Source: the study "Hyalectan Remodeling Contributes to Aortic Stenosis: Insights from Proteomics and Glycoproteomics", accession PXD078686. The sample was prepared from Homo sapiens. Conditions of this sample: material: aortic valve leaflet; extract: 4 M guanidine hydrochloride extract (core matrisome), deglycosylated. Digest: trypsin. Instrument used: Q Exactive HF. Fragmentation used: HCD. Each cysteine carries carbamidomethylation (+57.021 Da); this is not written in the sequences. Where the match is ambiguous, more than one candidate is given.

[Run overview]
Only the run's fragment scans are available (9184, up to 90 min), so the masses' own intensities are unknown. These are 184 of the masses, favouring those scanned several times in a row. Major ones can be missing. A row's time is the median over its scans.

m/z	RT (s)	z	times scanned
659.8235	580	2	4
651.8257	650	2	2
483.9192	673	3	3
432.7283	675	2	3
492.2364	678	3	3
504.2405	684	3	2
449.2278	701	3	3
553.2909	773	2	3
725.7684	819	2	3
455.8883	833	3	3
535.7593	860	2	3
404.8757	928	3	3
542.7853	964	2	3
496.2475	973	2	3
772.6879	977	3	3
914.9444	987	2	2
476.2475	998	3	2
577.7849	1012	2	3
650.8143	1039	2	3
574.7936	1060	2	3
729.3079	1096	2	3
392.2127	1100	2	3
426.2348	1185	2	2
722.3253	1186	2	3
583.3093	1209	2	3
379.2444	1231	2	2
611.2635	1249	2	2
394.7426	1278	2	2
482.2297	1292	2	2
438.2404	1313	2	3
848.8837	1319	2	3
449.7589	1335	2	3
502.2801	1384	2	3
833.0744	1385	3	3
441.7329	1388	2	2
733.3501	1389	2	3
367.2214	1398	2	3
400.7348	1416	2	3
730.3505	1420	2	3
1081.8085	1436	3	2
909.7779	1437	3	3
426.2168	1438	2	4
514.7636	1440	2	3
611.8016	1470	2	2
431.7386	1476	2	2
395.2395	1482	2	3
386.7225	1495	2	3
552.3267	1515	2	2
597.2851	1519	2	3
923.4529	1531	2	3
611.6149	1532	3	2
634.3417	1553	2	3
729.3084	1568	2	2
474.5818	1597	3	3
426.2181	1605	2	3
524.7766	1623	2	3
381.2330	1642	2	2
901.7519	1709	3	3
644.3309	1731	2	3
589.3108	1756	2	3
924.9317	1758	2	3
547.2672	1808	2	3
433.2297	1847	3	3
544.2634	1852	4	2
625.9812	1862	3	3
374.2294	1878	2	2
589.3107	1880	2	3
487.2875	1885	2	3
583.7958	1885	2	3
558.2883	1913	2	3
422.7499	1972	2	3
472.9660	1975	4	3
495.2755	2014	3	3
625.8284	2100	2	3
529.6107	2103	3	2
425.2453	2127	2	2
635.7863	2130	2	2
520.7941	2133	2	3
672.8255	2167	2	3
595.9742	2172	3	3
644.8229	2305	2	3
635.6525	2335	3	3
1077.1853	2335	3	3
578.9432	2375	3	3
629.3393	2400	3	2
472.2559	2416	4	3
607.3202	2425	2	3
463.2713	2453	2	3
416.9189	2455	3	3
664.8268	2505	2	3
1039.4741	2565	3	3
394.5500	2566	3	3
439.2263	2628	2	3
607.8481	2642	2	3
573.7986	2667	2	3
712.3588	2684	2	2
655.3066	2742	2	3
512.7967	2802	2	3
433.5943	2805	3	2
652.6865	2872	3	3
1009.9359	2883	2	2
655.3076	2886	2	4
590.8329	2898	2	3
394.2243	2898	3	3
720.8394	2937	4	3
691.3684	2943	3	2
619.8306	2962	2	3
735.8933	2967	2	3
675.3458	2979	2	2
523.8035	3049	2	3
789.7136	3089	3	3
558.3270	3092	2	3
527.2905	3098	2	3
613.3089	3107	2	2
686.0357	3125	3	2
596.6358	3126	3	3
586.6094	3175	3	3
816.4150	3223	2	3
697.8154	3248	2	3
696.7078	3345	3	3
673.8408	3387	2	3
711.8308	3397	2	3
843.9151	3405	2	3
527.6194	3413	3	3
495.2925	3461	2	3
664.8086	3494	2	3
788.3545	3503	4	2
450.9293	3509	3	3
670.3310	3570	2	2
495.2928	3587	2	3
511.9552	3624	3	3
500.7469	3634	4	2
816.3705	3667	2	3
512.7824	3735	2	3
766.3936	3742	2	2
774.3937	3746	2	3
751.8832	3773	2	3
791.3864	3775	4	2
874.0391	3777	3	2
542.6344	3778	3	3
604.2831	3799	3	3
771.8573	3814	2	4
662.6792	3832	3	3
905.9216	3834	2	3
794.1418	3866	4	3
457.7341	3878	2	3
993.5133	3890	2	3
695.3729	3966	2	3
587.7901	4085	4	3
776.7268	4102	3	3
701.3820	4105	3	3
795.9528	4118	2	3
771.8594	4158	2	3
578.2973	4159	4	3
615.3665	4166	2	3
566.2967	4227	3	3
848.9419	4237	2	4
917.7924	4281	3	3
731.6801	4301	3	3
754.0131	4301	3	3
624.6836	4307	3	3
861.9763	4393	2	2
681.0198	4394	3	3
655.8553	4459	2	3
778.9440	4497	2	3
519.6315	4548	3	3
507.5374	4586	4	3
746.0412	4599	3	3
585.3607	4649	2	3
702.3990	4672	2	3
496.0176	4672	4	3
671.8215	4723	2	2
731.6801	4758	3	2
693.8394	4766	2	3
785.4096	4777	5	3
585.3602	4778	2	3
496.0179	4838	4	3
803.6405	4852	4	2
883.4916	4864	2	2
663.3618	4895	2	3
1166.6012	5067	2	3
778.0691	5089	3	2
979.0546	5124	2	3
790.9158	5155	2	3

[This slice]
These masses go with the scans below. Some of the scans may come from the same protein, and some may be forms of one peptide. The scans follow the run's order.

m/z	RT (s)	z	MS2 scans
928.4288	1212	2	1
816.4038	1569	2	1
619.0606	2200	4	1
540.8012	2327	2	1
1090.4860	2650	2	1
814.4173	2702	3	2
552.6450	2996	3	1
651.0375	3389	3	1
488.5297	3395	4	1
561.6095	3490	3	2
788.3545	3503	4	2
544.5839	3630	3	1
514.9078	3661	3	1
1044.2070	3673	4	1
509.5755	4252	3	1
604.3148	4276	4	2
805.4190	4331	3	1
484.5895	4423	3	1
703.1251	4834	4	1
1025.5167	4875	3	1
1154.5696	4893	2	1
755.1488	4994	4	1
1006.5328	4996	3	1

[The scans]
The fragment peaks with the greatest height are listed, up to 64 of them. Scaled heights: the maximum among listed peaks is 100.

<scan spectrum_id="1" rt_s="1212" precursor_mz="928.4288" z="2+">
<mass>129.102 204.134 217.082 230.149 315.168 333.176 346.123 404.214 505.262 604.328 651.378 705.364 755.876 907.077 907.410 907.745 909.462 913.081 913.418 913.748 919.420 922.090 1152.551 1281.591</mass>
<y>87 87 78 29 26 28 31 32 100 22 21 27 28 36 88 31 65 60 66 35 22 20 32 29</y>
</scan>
Peak assignments: y1-H2O = 129.102, y2 = 204.134, b2 = 217.082, internal TK = 230.149, y3-H2O = 315.168, y3 = 333.176, b3 = 346.123, y4 = 404.214, y5 = 505.262, y6 = 604.328, y14++ = 755.876, y9 = 909.462, precursor-H2O++ = 919.420, y11 = 1152.551, y12 = 1281.591
Top hit: SEETKENEGFTVTAEGK (almost certain)
From: Complement C3 (C3, P01024)

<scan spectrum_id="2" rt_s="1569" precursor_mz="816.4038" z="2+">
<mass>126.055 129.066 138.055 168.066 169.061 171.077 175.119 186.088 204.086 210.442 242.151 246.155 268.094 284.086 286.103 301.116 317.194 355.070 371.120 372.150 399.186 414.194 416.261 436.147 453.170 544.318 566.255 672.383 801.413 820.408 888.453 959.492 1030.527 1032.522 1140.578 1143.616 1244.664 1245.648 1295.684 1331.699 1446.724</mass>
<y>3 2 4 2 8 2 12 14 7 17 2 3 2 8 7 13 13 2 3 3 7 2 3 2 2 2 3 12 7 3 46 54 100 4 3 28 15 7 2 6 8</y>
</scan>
Peak assignments: b2-NH3 = 169.061, y1 = 175.119, b2 = 186.088, internal VAA = 242.151, y2 = 246.155, b3-NH3 = 284.086, b3 = 301.116, y3 = 317.194, b4-NH3 = 371.120, y4 = 416.261, y5 = 544.318, y6 = 672.383, y7 = 801.413, y8 = 888.453, y9 = 959.492, y10 = 1030.527, y11 = 1143.616, y12 = 1244.664, y13 = 1331.699, y14 = 1446.724
Top hit: GQDSTIAASEQQVAAR (almost certain)
From: Versican core protein (VCAN, P13611)

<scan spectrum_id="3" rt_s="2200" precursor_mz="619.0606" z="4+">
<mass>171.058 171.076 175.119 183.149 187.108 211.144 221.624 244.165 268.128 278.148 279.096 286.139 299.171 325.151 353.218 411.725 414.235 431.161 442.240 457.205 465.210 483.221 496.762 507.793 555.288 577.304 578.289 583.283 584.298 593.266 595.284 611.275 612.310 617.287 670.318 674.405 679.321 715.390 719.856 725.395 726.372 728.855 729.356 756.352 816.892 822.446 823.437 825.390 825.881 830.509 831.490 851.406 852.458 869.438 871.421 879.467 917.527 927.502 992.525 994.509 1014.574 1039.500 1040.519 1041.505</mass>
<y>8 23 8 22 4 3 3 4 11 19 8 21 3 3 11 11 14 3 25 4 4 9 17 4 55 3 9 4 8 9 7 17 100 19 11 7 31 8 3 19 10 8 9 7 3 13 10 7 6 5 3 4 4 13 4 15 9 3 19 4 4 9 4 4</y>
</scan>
Peak assignments: y1 = 175.119, internal P(ox)GP = 268.128, y5++ = 278.148, internal GKP(ox) = 299.171, internal GPP(ox)G = 325.151, b11++ = 496.762, y5 = 555.288, y6-NH3 = 595.284, y6 = 612.310, b8 = 725.395, b11 = 992.525
Top hit: GARGPTGKP(ox)GPKGTSGGDGPP(ox)GPPGER (less likely); else GARGPTGKPGP(ox)KGTSGGDGPP(ox)GPPGER (less likely)
Positional isomers that this scan does not fully resolve.
From: Collagen alpha-1(XI) chain (COL11A1, P12107), if the peptide is right

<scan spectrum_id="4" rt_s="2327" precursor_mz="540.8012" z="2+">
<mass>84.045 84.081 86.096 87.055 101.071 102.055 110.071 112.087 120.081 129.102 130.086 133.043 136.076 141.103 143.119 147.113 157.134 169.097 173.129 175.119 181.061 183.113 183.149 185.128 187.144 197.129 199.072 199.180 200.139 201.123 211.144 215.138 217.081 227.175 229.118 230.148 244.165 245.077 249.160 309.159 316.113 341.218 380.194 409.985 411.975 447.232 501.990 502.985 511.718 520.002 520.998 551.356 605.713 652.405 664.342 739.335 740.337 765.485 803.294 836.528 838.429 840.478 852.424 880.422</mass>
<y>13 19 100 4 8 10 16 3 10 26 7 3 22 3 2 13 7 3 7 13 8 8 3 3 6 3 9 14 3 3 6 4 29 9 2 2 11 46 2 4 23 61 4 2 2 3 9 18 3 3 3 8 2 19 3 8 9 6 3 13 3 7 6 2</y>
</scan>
Peak assignments: immonium E-H2O = 84.045, immonium K-NH3 = 84.081, immonium L/I = 86.096, immonium E = 102.055, y1-H2O = 129.102, y1-NH3 = 130.086, y1 = 147.113, internal AI-CO = 157.134, internal PL-CO = 183.149, internal AI = 185.128, internal IT-CO = 187.144, internal IT-H2O = 197.129, internal PL = 211.144, internal IT = 215.138, a2 = 217.081, y2 = 244.165, b2 = 245.077, b3 = 316.113, y3 = 341.218, y5 = 551.356, y6 = 652.405, y7 = 765.485, y8 = 836.528
Top hit: DEAITPLPPK (almost certain)
From: Mimecan (OGN, P20774)

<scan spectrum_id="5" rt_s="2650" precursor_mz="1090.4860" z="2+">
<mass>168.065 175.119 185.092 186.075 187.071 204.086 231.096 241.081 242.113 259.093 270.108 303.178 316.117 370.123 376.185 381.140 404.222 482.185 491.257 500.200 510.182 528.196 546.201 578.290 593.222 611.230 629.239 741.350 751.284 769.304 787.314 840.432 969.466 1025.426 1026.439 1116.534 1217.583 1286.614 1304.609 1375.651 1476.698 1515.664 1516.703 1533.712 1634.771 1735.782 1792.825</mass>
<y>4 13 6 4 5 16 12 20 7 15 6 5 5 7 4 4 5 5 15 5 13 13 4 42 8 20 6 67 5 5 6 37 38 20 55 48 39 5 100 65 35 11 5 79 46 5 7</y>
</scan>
Peak assignments: y1 = 175.119, internal EG = 187.071, a2 = 231.096, b2-H2O = 241.081, b2 = 259.093, y2 = 303.178, b3-H2O = 370.123, internal FEV = 376.185, y3 = 404.222, y4 = 491.257, b5-H2O = 528.196, b5 = 546.201, y5 = 578.290, b6-H2O = 629.239, y6 = 741.350, b8-H2O = 787.314, y7 = 840.432, y8 = 969.466, y9 = 1116.534, y10 = 1217.583, y11-H2O = 1286.614, y11 = 1304.609, y12 = 1375.651, y13 = 1476.698, y14-NH3 = 1516.703, y14 = 1533.712, y15 = 1634.771, y17 = 1792.825
Top hit: EEEGTTGTASTFEVYSSTQR (almost certain)
From: Versican core protein (VCAN, P13611)

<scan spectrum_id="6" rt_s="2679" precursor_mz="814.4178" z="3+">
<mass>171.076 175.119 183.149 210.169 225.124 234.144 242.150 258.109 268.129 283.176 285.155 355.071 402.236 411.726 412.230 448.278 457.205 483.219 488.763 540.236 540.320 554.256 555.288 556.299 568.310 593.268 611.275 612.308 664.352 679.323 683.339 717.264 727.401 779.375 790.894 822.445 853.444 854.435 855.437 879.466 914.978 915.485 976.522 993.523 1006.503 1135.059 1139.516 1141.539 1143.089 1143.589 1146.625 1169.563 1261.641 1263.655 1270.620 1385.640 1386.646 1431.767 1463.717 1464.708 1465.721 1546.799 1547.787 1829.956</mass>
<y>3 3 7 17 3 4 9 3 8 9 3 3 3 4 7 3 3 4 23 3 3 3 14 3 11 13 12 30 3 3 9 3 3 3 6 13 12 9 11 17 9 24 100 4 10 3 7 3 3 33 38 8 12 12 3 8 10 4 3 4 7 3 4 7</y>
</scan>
Peak assignments: y1 = 175.119, internal GKP = 283.176, b9++ = 411.726, internal RGPT = 412.230, b11++ = 488.763, y5 = 555.288, y6 = 612.308, b9 = 822.445, b10 = 879.466, b11 = 976.522, y16 = 1465.721, b21 = 1829.956
Top hit: GARGPTGKPGPKGTSGGDGPPGPPGER (about even)
From: Collagen alpha-1(XI) chain (COL11A1, P12107), if the peptide is right

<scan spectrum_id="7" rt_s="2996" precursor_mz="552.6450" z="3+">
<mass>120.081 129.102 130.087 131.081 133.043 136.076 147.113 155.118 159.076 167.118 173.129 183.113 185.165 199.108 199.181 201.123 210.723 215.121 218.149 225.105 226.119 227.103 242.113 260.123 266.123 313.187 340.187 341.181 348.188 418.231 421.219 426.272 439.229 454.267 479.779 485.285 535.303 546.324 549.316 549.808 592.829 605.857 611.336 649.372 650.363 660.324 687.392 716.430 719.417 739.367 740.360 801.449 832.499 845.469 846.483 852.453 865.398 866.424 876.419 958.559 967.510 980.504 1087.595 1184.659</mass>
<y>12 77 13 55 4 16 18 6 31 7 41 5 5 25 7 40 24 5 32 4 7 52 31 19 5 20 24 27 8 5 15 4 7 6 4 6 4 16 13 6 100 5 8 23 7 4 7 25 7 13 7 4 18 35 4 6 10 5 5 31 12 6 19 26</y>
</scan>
Peak assignments: y1-H2O = 129.102, y1-NH3 = 130.087, a2 = 131.081, y1 = 147.113, b2 = 159.076, internal PE-CO = 199.108, y2-NH3 = 201.123, y2 = 218.149, internal PE = 227.103, b3-H2O = 242.113, b3 = 260.123, internal IPE = 340.187, b4-H2O = 341.181, y4 = 418.231, b5-H2O = 454.267, y9++ = 479.779, y10-H2O++ = 535.303, y5 = 546.324, y11++ = 592.829, b12-NH3++ = 611.336, y12++ = 649.372, y7 = 716.430, y8 = 845.469, y9 = 958.559, y10 = 1087.595, y11 = 1184.659
Top hit: SATVIPEIEGIKAEAK (almost certain)
From: Versican core protein (VCAN, P13611)

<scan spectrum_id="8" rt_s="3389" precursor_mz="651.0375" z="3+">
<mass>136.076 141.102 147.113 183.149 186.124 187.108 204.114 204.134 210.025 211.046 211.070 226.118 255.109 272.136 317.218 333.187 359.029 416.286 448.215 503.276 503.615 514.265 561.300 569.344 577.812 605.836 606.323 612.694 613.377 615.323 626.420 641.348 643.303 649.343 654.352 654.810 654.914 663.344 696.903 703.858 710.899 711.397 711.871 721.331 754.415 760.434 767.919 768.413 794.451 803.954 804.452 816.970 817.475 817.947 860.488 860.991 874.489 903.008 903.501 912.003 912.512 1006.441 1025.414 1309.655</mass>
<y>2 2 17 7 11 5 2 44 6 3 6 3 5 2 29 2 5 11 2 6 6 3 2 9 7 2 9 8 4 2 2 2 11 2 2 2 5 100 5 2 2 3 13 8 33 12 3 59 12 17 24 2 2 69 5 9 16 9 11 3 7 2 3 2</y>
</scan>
Peak assignments: y1 = 147.113, y2-H2O = 186.124, y2-NH3 = 187.108, y2 = 204.134, b2-NH3 = 255.109, b2 = 272.136, y3 = 317.218, y4 = 416.286, b4 = 514.265, b9++ = 577.812, b10++ = 606.323, y16+++ = 612.694, y6 = 626.420, b5 = 643.303, b11++ = 663.344, b12++ = 711.871, b13++ = 768.413, b14++ = 817.947, b15++ = 874.489, b16++ = 903.008
Top hit: DRIEEIRLEGNPIVLGK (almost certain)
From: Mimecan (OGN, P20774)
Probable second peptide in the scan: NLNEKDYELLCLDGTR, charge 3, m/z 651.65; its peaks: y3 = 333.187, y4 = 448.215, y5 = 561.300, y6 = 721.331

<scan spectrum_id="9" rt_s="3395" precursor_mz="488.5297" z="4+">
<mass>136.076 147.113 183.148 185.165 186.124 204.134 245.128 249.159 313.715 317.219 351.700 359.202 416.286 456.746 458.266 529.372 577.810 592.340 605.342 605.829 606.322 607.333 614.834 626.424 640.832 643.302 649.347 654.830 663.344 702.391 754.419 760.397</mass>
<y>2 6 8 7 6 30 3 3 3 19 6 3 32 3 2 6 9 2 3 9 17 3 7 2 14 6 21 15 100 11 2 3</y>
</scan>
The same neutral mass as scan 8, at another charge and at about the same time. Shared peaks include that scan's b9++, b10++, b11++, y1, y2, y3, y4 and y6.
Peak assignments: y1 = 147.113, y2-H2O = 186.124, y2 = 204.134, y6++ = 313.715, y3 = 317.219, y4 = 416.286, b7++ = 456.746, y5 = 529.372, b9++ = 577.810, b10++ = 606.322, y6 = 626.424, b5 = 643.302, b11-NH3++ = 654.830, b11++ = 663.344
Top hit: DRIEEIRLEGNPIVLGK (almost certain)
From: Mimecan (OGN, P20774)

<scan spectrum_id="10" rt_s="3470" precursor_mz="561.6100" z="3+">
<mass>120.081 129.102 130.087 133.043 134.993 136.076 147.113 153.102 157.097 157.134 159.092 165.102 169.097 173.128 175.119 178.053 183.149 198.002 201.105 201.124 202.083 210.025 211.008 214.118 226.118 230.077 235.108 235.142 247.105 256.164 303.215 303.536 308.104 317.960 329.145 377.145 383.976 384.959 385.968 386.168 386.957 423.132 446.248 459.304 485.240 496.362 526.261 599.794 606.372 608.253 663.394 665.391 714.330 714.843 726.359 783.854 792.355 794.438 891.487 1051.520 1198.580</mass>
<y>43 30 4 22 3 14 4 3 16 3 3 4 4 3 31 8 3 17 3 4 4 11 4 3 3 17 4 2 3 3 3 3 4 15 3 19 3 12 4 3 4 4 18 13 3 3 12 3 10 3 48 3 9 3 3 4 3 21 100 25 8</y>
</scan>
Peak assignments: immonium F = 120.081, a2 = 129.102, immonium C(cam) = 133.043, b2 = 157.097, y1 = 175.119, internal ND-CO = 202.083, internal VN = 214.118, internal ND = 230.077, b3 = 256.164, y2 = 303.215, internal FC = 308.104, internal VND = 329.145, internal NDF = 377.145, internal GVND = 386.168, internal DFC = 423.132, y8++ = 446.248, y4 = 459.304, b5 = 485.240, y9++ = 526.261, y10++ = 599.794, y5 = 606.372, y6 = 663.394, y12++ = 714.330, y14-NH3++ = 783.854, y7 = 794.438, y8 = 891.487, y9 = 1051.520, y10 = 1198.580
Top hit: VGVNDFCPMGFGVKR (almost certain)
From: Biglycan (BGN, P21810)

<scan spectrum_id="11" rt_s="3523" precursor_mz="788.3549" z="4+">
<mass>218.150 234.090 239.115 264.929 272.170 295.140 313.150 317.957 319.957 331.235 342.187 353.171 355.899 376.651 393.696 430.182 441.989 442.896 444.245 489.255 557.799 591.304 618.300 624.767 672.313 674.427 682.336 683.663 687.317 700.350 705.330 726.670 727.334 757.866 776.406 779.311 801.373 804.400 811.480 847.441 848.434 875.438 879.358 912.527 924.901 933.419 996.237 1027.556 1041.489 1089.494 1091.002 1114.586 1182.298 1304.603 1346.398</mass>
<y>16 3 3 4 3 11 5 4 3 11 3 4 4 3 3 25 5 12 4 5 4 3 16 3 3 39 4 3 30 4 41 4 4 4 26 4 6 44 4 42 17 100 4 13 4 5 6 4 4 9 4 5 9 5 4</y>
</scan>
Peak assignments: y5++ = 353.171, y6-H2O++ = 393.696, y4 = 618.300, y5-H2O = 687.317, y5 = 705.330, y6 = 804.400, y7 = 875.438
Top hit: VLDACSSEATHVVMEETSAEEAVSWQER (about even)
From: DNA-directed DNA/RNA polymerase mu (POLM, Q9NP87), if the peptide is right

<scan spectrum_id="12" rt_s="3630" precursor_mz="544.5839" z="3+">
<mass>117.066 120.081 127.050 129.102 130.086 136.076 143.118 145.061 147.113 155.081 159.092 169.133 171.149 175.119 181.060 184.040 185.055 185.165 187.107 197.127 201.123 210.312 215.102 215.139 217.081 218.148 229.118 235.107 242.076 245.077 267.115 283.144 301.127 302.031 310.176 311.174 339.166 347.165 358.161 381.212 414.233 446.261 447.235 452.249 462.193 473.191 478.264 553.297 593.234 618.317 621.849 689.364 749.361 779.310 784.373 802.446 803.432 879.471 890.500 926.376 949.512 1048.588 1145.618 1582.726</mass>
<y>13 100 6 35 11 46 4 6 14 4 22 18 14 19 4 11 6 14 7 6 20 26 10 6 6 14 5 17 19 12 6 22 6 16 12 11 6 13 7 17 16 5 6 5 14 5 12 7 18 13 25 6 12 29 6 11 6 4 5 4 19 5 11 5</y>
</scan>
Peak assignments: immonium F = 120.081, y1-H2O = 129.102, y1-NH3 = 130.086, immonium Y = 136.076, y1 = 147.113, a2 = 187.107, y2-NH3 = 201.123, b2 = 215.102, y2 = 218.148, b3-H2O = 310.176, internal DLE = 358.161, y3 = 381.212, y4 = 452.249, y5 = 553.297
Top hit: VDLEDFENN(deam)TAYAK picked at isotope +2 (about even); else VDLEDFEN(deam)NTAYAK picked at isotope +2 (about even)
From: Microfibril-associated glycoprotein 4 (MFAP4, P55083)

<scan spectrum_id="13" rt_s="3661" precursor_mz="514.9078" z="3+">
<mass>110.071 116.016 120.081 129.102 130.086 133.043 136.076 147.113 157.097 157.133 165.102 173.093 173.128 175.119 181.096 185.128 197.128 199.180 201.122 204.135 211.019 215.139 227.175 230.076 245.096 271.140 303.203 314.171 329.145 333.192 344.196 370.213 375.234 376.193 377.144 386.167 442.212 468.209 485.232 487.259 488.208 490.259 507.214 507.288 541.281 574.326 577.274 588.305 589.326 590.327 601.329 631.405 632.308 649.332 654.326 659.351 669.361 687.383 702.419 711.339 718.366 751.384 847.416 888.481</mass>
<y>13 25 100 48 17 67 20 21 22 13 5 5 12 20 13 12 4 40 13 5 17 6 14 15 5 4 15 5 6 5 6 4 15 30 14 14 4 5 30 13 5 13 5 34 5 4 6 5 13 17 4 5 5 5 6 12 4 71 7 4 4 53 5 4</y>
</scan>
Against scan 10, the neutral mass is about 140.11 Da lighter. Recurring here: scan 10's b2 and b5. Shifted by that mass, divided by the ion's charge: that scan's y7 to 654.326 (y6 here), y8 to 751.384 (y7 here), y8++ to 376.193 (y7++ here).
Peak assignments: immonium F = 120.081, a2 = 129.102, y1-NH3 = 130.086, immonium C(cam) = 133.043, y1 = 147.113, b2 = 157.097, internal ND = 230.076, internal PM(ox) = 245.096, internal GVN = 271.140, y3 = 303.203, internal VND = 329.145, y7-CH4SO++ = 344.196, b4 = 370.213, y7++ = 376.193, internal NDF = 377.144, internal GVND = 386.167, b5-NH3 = 468.209, b5 = 485.232, y5-NH3 = 490.259, y5 = 507.288, y6-CH4SO = 590.327, b6 = 632.308, y6 = 654.326, y7-CH4SO = 687.383, y7 = 751.384, y8-CH4SO = 847.416
Top hit: VGVNDFCPM(ox)GFGVK (almost certain)
From: Biglycan (BGN, P21810)

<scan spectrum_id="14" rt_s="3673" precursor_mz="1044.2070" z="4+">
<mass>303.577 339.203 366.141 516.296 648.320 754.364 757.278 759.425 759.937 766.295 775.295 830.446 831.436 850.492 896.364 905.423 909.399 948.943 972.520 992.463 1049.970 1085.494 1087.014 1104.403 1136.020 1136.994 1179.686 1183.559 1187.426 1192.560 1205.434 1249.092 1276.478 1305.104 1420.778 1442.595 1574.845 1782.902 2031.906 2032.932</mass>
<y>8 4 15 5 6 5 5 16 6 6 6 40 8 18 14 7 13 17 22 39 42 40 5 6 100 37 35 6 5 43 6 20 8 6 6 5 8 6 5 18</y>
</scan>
Peak assignments: y4 = 516.296, y11++ = 648.320, y13++ = 754.364, y7 = 830.446, y17++ = 905.423, y18++ = 948.943, y19++ = 992.463, y20++ = 1049.970, y21++ = 1085.494, b9 = 1104.403, y22++ = 1136.020, y23-H2O++ = 1183.559, b10-H2O = 1187.426, y23++ = 1192.560, b10 = 1205.434, y24++ = 1249.092, b11 = 1276.478
Top hit: YGSGQQCCYTADGTQLLTADSSGGSTPDRGHDWGAPPFR (highly likely)
From: Sushi domain-containing protein 2 (SUSD2, Q9UGT4)

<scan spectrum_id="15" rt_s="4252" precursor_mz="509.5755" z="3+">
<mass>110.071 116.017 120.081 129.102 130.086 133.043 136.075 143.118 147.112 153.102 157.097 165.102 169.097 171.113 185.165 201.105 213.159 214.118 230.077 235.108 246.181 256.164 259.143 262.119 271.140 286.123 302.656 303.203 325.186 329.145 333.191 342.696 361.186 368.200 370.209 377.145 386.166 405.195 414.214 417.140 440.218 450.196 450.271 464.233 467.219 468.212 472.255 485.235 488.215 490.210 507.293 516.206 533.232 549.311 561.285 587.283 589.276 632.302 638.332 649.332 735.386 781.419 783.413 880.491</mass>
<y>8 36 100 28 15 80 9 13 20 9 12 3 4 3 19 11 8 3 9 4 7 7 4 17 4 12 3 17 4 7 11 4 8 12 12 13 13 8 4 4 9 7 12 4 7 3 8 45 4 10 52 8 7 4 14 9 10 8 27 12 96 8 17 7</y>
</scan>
Compared with scan 13, this peptide measures about 16.00 Da lighter. Recurring here: scan 13's b2, b4, b5, b6, y1, y3 and y5. Shifted by that mass, divided by the ion's charge: scan 13's y6 to 638.332, y7 to 735.386, y7++ to 368.200.
Peak assignments: immonium F = 120.081, a2 = 129.102, y1-NH3 = 130.086, immonium C(cam) = 133.043, y1 = 147.112, b2 = 157.097, internal VN = 214.118, internal ND = 230.077, y2 = 246.181, b3 = 256.164, internal GFG = 262.119, internal GVN = 271.140, internal PMG = 286.123, y3 = 303.203, internal VND = 329.145, internal GFGV = 361.186, y7++ = 368.200, b4 = 370.209, internal NDF = 377.145, internal GVND = 386.166, y4 = 450.271, b5-H2O = 467.219, b5-NH3 = 468.212, b5 = 485.235, internal PMGFG = 490.210, y5 = 507.293, internal PMGFGV = 589.276, b6 = 632.302, y6 = 638.332, y7 = 735.386
Top hit: VGVNDFCPMGFGVK (almost certain)
From: Biglycan (BGN, P21810)

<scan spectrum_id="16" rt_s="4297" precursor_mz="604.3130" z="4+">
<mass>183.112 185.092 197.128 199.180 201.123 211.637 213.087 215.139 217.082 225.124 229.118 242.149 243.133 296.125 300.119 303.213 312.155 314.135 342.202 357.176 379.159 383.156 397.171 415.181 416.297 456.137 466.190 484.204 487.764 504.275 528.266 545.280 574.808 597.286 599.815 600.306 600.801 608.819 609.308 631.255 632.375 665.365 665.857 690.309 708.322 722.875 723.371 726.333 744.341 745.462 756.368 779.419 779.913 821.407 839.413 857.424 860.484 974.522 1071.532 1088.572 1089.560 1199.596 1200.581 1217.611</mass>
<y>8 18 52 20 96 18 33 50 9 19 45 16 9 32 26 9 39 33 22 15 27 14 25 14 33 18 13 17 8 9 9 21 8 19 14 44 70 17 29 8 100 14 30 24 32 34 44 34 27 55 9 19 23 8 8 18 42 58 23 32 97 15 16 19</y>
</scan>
Peak assignments: internal IS-H2O = 183.112, internal SP = 185.092, internal IS = 201.123, internal PD = 213.087, a2 = 215.139, internal DT = 217.082, b2-H2O = 225.124, internal LD = 229.118, internal LQ = 242.149, b2 = 243.133, internal PDT-H2O = 296.125, internal SPD = 300.119, y2 = 303.213, b3-H2O = 312.155, internal PDT = 314.135, internal LLD = 342.202, internal DLQ = 357.176, internal PDTT = 415.181, y3 = 416.297, y8++ = 487.764, internal PDTTL = 528.266, precursor-H2O++++ = 599.815, y10-NH3++ = 600.306, y10++ = 608.819, y5 = 632.375, y11++ = 665.365, y12++ = 722.875, y12++ M+1 = 723.371, b7-H2O = 726.333, b7 = 744.341, y6 = 745.462, y13++ = 779.419, b8-H2O = 839.413, b8 = 857.424, y7 = 860.484, y8 = 974.522, y9-NH3 = 1071.532, y9 = 1088.572, y10-NH3 = 1199.596
Top hit: EISPDTTLLDLQNNDISELRK (almost certain)
From: Biglycan (BGN, P21810)

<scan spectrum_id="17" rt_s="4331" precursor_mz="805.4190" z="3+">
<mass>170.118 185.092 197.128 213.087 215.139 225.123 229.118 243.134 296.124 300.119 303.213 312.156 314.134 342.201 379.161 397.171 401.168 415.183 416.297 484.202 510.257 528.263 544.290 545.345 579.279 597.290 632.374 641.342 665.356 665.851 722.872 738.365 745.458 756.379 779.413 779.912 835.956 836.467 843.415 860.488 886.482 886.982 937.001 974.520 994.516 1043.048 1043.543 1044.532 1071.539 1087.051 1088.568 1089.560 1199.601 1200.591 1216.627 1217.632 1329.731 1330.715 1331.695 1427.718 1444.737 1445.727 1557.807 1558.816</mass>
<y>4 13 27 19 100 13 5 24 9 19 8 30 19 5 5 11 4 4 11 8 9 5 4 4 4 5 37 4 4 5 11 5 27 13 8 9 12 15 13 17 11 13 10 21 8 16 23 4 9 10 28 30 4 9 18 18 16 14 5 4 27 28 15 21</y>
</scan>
Same neutral mass as scan 16, at another charge. Recurring here: that scan's y5, y6, y7, y8, y9, y11++, y12++ and y13++.
Peak assignments: internal SP = 185.092, internal PD = 213.087, a2 = 215.139, b2-H2O = 225.123, internal LD = 229.118, b2 = 243.134, internal PDT-H2O = 296.124, internal SPD = 300.119, y2 = 303.213, b3-H2O = 312.156, internal PDT = 314.134, internal LLD = 342.201, internal SPDT = 401.168, internal PDTT = 415.183, y3 = 416.297, internal PDTTL = 528.263, y4 = 545.345, y5 = 632.374, y11++ = 665.356, y12++ = 722.872, y6 = 745.458, y13++ = 779.413, y13++ M+1 = 779.912, y14++ = 835.956, y7 = 860.488, y15++ = 886.482, y15++ M+1 = 886.982, y16++ = 937.001, y8 = 974.520, y17++ = 994.516, y18++ = 1043.048, y18++ M+1 = 1043.543, y9-NH3 = 1071.539, y9 = 1088.568, y10-NH3 = 1199.601, y10 = 1216.627, y10 M+1 = 1217.632, y11 = 1329.731, y12-NH3 = 1427.718, y12 = 1444.737, y13 = 1557.807, y13 M+1 = 1558.816
Top hit: EISPDTTLLDLQNNDISELRK (almost certain)
From: Biglycan (BGN, P21810)

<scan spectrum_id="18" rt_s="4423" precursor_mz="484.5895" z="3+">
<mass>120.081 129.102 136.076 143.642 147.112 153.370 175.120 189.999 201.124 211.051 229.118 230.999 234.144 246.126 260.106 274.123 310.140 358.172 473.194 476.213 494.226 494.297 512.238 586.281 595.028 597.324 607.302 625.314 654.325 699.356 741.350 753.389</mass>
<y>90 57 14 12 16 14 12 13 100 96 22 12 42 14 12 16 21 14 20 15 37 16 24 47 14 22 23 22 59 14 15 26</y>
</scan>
Peak assignments: immonium F = 120.081, y1-H2O = 129.102, y1 = 147.112, y2 = 234.144, b3 = 358.172, b4 = 473.194, y4 = 494.297, b5 = 586.281, y5 = 654.325, b6 = 699.356, y6 = 753.389
Top hit: DNKDLIVCLFSK (almost certain)
From: Unconventional myosin-Id (MYO1D, O94832)

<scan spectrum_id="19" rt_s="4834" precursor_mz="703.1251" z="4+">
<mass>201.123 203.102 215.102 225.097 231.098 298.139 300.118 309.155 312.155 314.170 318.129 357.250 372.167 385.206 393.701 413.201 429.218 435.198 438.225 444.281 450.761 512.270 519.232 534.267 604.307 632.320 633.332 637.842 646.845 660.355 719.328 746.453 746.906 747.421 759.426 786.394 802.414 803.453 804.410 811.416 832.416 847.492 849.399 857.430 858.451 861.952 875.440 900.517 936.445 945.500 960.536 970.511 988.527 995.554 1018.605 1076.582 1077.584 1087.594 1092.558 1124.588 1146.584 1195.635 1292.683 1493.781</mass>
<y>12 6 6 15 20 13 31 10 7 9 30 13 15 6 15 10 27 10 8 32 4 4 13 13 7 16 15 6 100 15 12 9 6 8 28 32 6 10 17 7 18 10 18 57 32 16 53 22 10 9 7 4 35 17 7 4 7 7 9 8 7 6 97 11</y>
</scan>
Peak assignments: internal VT = 201.123, internal TE-CO = 203.102, b2 = 225.097, internal TE = 231.098, internal PAE = 298.139, internal DSP = 300.118, internal TES = 318.129, y3 = 357.250, b3 = 372.167, b7-H2O++ = 393.701, internal DSPI = 413.201, b8-H2O++ = 429.218, internal PAEH = 435.198, b8++ = 438.225, y4 = 444.281, b4 = 519.232, internal PAEHV = 534.267, b5 = 632.320, internal PAEHVV = 633.332, y12-H2O++ = 637.842, y12++ = 646.845, y6 = 660.355, y14++ = 746.906, y7 = 759.426, b7-H2O = 786.394, y15-H2O++ = 802.414, b7 = 804.410, y15++ = 811.416, b8-H2O = 857.430, y16++ = 861.952, b8 = 875.440, a9 = 960.536, b9-H2O = 970.511, b9 = 988.527, y9 = 995.554, b10 = 1087.594, y10 = 1124.588, y11 = 1195.635, y12 = 1292.683
Top hit: SHFFLATALVTESIPAEHVVTDSPIK (almost certain)
From: Versican core protein (VCAN, P13611)

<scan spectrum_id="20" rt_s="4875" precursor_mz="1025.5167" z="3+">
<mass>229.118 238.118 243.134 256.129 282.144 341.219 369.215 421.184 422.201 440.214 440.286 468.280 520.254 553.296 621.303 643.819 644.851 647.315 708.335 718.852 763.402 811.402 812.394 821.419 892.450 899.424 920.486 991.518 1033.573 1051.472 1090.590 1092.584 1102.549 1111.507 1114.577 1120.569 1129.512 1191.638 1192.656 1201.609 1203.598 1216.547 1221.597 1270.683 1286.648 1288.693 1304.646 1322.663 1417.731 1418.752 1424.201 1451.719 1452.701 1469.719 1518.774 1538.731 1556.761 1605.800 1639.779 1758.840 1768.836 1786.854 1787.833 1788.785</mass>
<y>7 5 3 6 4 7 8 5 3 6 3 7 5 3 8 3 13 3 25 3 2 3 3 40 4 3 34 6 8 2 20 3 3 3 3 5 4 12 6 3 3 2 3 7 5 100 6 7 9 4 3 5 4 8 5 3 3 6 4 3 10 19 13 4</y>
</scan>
Peak assignments: b2 = 229.118, internal PTG-H2O = 238.118, internal PTG = 256.129, b3-H2O = 282.144, internal PTGL = 369.215, y3 = 421.184, b5-H2O = 440.214, internal PTGLV = 468.280, y4 = 520.254, b6-H2O = 553.296, y5 = 621.303, y12++ = 644.851, y6 = 708.335, y7 = 821.419, b9 = 892.450, y8 = 920.486, b10 = 991.518, y9 = 1033.573, y10 = 1090.590, b11-H2O = 1102.549, b11 = 1120.569, y11 = 1191.638, b12-H2O = 1203.598, b12 = 1221.597, y12-H2O = 1270.683, y12 = 1288.693, b13-H2O = 1304.646, b13 = 1322.663, y13 = 1417.731, b14-H2O = 1451.719, b14 = 1469.719, y14 = 1518.774, b15-H2O = 1538.731, b15 = 1556.761, y15 = 1605.800, b16-H2O = 1639.779, b17-H2O = 1768.836, b17 = 1786.854
Top hit: EVAGTLSPHVETTFSTEPTGLVLSTVMDR (almost certain)
From: Versican core protein (VCAN, P13611)

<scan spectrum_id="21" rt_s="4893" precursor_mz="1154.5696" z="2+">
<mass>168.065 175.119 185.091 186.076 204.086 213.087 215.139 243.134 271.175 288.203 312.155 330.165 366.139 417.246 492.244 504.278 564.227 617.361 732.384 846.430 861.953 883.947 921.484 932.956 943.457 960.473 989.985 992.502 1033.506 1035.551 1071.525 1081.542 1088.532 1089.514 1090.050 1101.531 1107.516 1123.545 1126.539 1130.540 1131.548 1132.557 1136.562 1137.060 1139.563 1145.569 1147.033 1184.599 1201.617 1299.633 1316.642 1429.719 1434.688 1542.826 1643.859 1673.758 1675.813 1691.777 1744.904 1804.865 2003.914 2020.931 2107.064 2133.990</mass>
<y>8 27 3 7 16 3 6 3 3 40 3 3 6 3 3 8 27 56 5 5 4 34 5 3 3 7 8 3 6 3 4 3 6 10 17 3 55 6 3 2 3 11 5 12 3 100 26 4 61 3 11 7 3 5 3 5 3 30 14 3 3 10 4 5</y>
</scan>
Peak assignments: y1 = 175.119, internal SP = 185.091, a2 = 215.139, b2 = 243.134, y2-NH3 = 271.175, y2 = 288.203, b3-H2O = 312.155, b3 = 330.165, y3 = 417.246, y4 = 504.278, b5 = 564.227, y5 = 617.361, y6 = 732.384, y7 = 846.430, y16-NH3++ = 932.956, y8-NH3 = 943.457, y8 = 960.473, y17++ = 989.985, y18++ = 1033.506, y19-NH3++ = 1081.542, y9 = 1088.532, b10-H2O = 1089.514, y19++ = 1090.050, b10 = 1107.516, precursor-H2O++ = 1145.569, y10-NH3 = 1184.599, y10 = 1201.617, y11 = 1316.642, y12 = 1429.719, y13 = 1542.826, y14 = 1643.859, b15-H2O = 1673.758, b15 = 1691.777, y15 = 1744.904, b16 = 1804.865, b18-NH3 = 2003.914, b18 = 2020.931
Top hit: EISPDTTLLDLQNNDISELR with a sodium ion in place of a proton (+21.982 Da); the site is not settled (highly likely)
From: Biglycan (BGN, P21810)

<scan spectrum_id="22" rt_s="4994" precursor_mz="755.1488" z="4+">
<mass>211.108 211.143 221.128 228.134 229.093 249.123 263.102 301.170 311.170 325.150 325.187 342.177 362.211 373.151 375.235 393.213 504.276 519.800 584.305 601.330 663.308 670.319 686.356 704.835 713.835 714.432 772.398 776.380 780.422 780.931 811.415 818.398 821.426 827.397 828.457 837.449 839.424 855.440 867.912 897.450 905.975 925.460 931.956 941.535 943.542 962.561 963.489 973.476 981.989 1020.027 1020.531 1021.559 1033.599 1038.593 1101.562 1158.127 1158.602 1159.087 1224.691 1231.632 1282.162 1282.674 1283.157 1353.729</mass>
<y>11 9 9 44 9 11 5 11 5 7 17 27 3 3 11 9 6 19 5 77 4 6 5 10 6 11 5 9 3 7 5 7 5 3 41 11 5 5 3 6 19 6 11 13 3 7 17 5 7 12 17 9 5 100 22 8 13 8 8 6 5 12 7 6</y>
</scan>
Peak assignments: -
Top hit: unidentified

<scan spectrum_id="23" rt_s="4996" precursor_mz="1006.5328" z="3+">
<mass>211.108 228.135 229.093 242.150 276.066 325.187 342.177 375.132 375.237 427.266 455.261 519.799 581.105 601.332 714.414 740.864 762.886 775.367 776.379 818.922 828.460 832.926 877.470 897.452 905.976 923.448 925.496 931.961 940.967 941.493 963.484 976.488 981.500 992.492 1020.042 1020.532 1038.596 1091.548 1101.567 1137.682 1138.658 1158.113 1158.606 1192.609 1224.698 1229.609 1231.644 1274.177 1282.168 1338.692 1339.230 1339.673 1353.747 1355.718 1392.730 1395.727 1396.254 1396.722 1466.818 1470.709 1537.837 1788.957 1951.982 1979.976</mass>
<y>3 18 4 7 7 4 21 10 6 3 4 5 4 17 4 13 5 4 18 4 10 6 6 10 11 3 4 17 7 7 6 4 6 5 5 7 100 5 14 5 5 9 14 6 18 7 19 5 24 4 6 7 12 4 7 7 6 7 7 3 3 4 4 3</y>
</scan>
Peak assignments: b2-NH3 = 211.108, b2 = 228.135, internal NN = 229.093, internal PLN = 325.187, b3 = 342.177, y3 = 375.237, a4 = 427.266, b4 = 455.261, y9++ = 519.799, y5 = 601.332, y6 = 714.414, b12++ = 740.864, b13++ = 776.379, y7 = 828.460, b14++ = 832.926, b15++ = 897.452, b16-H2O++ = 931.961, b16++ = 940.967, y17++ = 963.484, b17-H2O++ = 981.500, y18++ = 1020.042, y9 = 1038.596, y19++ = 1101.567, y10 = 1137.682, y20++ = 1158.113, y20++ M+1 = 1158.606, y11 = 1224.698, b10 = 1229.609, y21++ = 1231.644, y22++ = 1282.168, y23++ = 1338.692, y12 = 1353.747, y24++ = 1395.727, y13 = 1466.818, y14 = 1537.837, y16 = 1788.957, a17 = 1951.982, b17 = 1979.976
Top hit: LNNLTFLYLDHNALESVPLNLPESLR plus a sodium ion in place of a proton (+21.982 Da), site not determined (highly likely)
From: Mimecan (OGN, P20774)

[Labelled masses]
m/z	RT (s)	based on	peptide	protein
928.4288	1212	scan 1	SEETKENEGFTVTAEGK	C3
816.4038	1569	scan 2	GQDSTIAASEQQVAAR	VCAN
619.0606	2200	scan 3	GARGPTGKP(ox)GPKGTSGGDGPP(ox)GPPGER (only a guess)	COL11A1, if the peptide is right
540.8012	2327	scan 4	DEAITPLPPK	OGN
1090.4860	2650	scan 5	EEEGTTGTASTFEVYSSTQR	VCAN
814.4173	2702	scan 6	GARGPTGKPGPKGTSGGDGPPGPPGER (uncertain)	COL11A1, if the peptide is right
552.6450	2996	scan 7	SATVIPEIEGIKAEAK	VCAN
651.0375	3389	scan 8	DRIEEIRLEGNPIVLGK	OGN
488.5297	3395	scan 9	DRIEEIRLEGNPIVLGK	OGN
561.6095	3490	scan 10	VGVNDFCPMGFGVKR	BGN
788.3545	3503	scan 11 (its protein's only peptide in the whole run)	VLDACSSEATHVVMEETSAEEAVSWQER (uncertain)	POLM, if the peptide is right (rests on one peptide)
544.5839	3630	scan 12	VDLEDFENN(deam)TAYAK picked at isotope +2 (uncertain)	MFAP4
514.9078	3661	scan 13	VGVNDFCPM(ox)GFGVK	BGN
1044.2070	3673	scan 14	YGSGQQCCYTADGTQLLTADSSGGSTPDRGHDWGAPPFR	SUSD2
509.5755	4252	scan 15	VGVNDFCPMGFGVK	BGN
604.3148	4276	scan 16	EISPDTTLLDLQNNDISELRK	BGN
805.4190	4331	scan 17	EISPDTTLLDLQNNDISELRK	BGN
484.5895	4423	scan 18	DNKDLIVCLFSK	MYO1D
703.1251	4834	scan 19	SHFFLATALVTESIPAEHVVTDSPIK	VCAN
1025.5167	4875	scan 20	EVAGTLSPHVETTFSTEPTGLVLSTVMDR	VCAN
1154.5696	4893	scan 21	EISPDTTLLDLQNNDISELR plus a sodium ion in place of a proton (+21.982 Da), site not determined	BGN
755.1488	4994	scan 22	unknown	-
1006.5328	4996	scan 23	LNNLTFLYLDHNALESVPLNLPESLR with a sodium ion in place of a proton (+21.982 Da); the site is not settled	OGN

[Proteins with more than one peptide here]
- Scans 2, 5, 7, 19 and 20: 5 peptides of Versican core protein (VCAN, P13611). These scans cover residues 1727-1746, 1865-1893, 2203-2228, 2699-2714 and 3021-3036 of its 3396 residues.
- Scans 4, 8, 9 and 23: 3 peptides of Mimecan (OGN, P20774). These scans cover residues 76-85, 212-237 and 265-281 of its 298 residues.
- Scans 10, 13, 15, 16, 17 and 21: 4 peptides of Biglycan (BGN, P21810). These scans cover residues 87-107 and 315-329 of its 368 residues.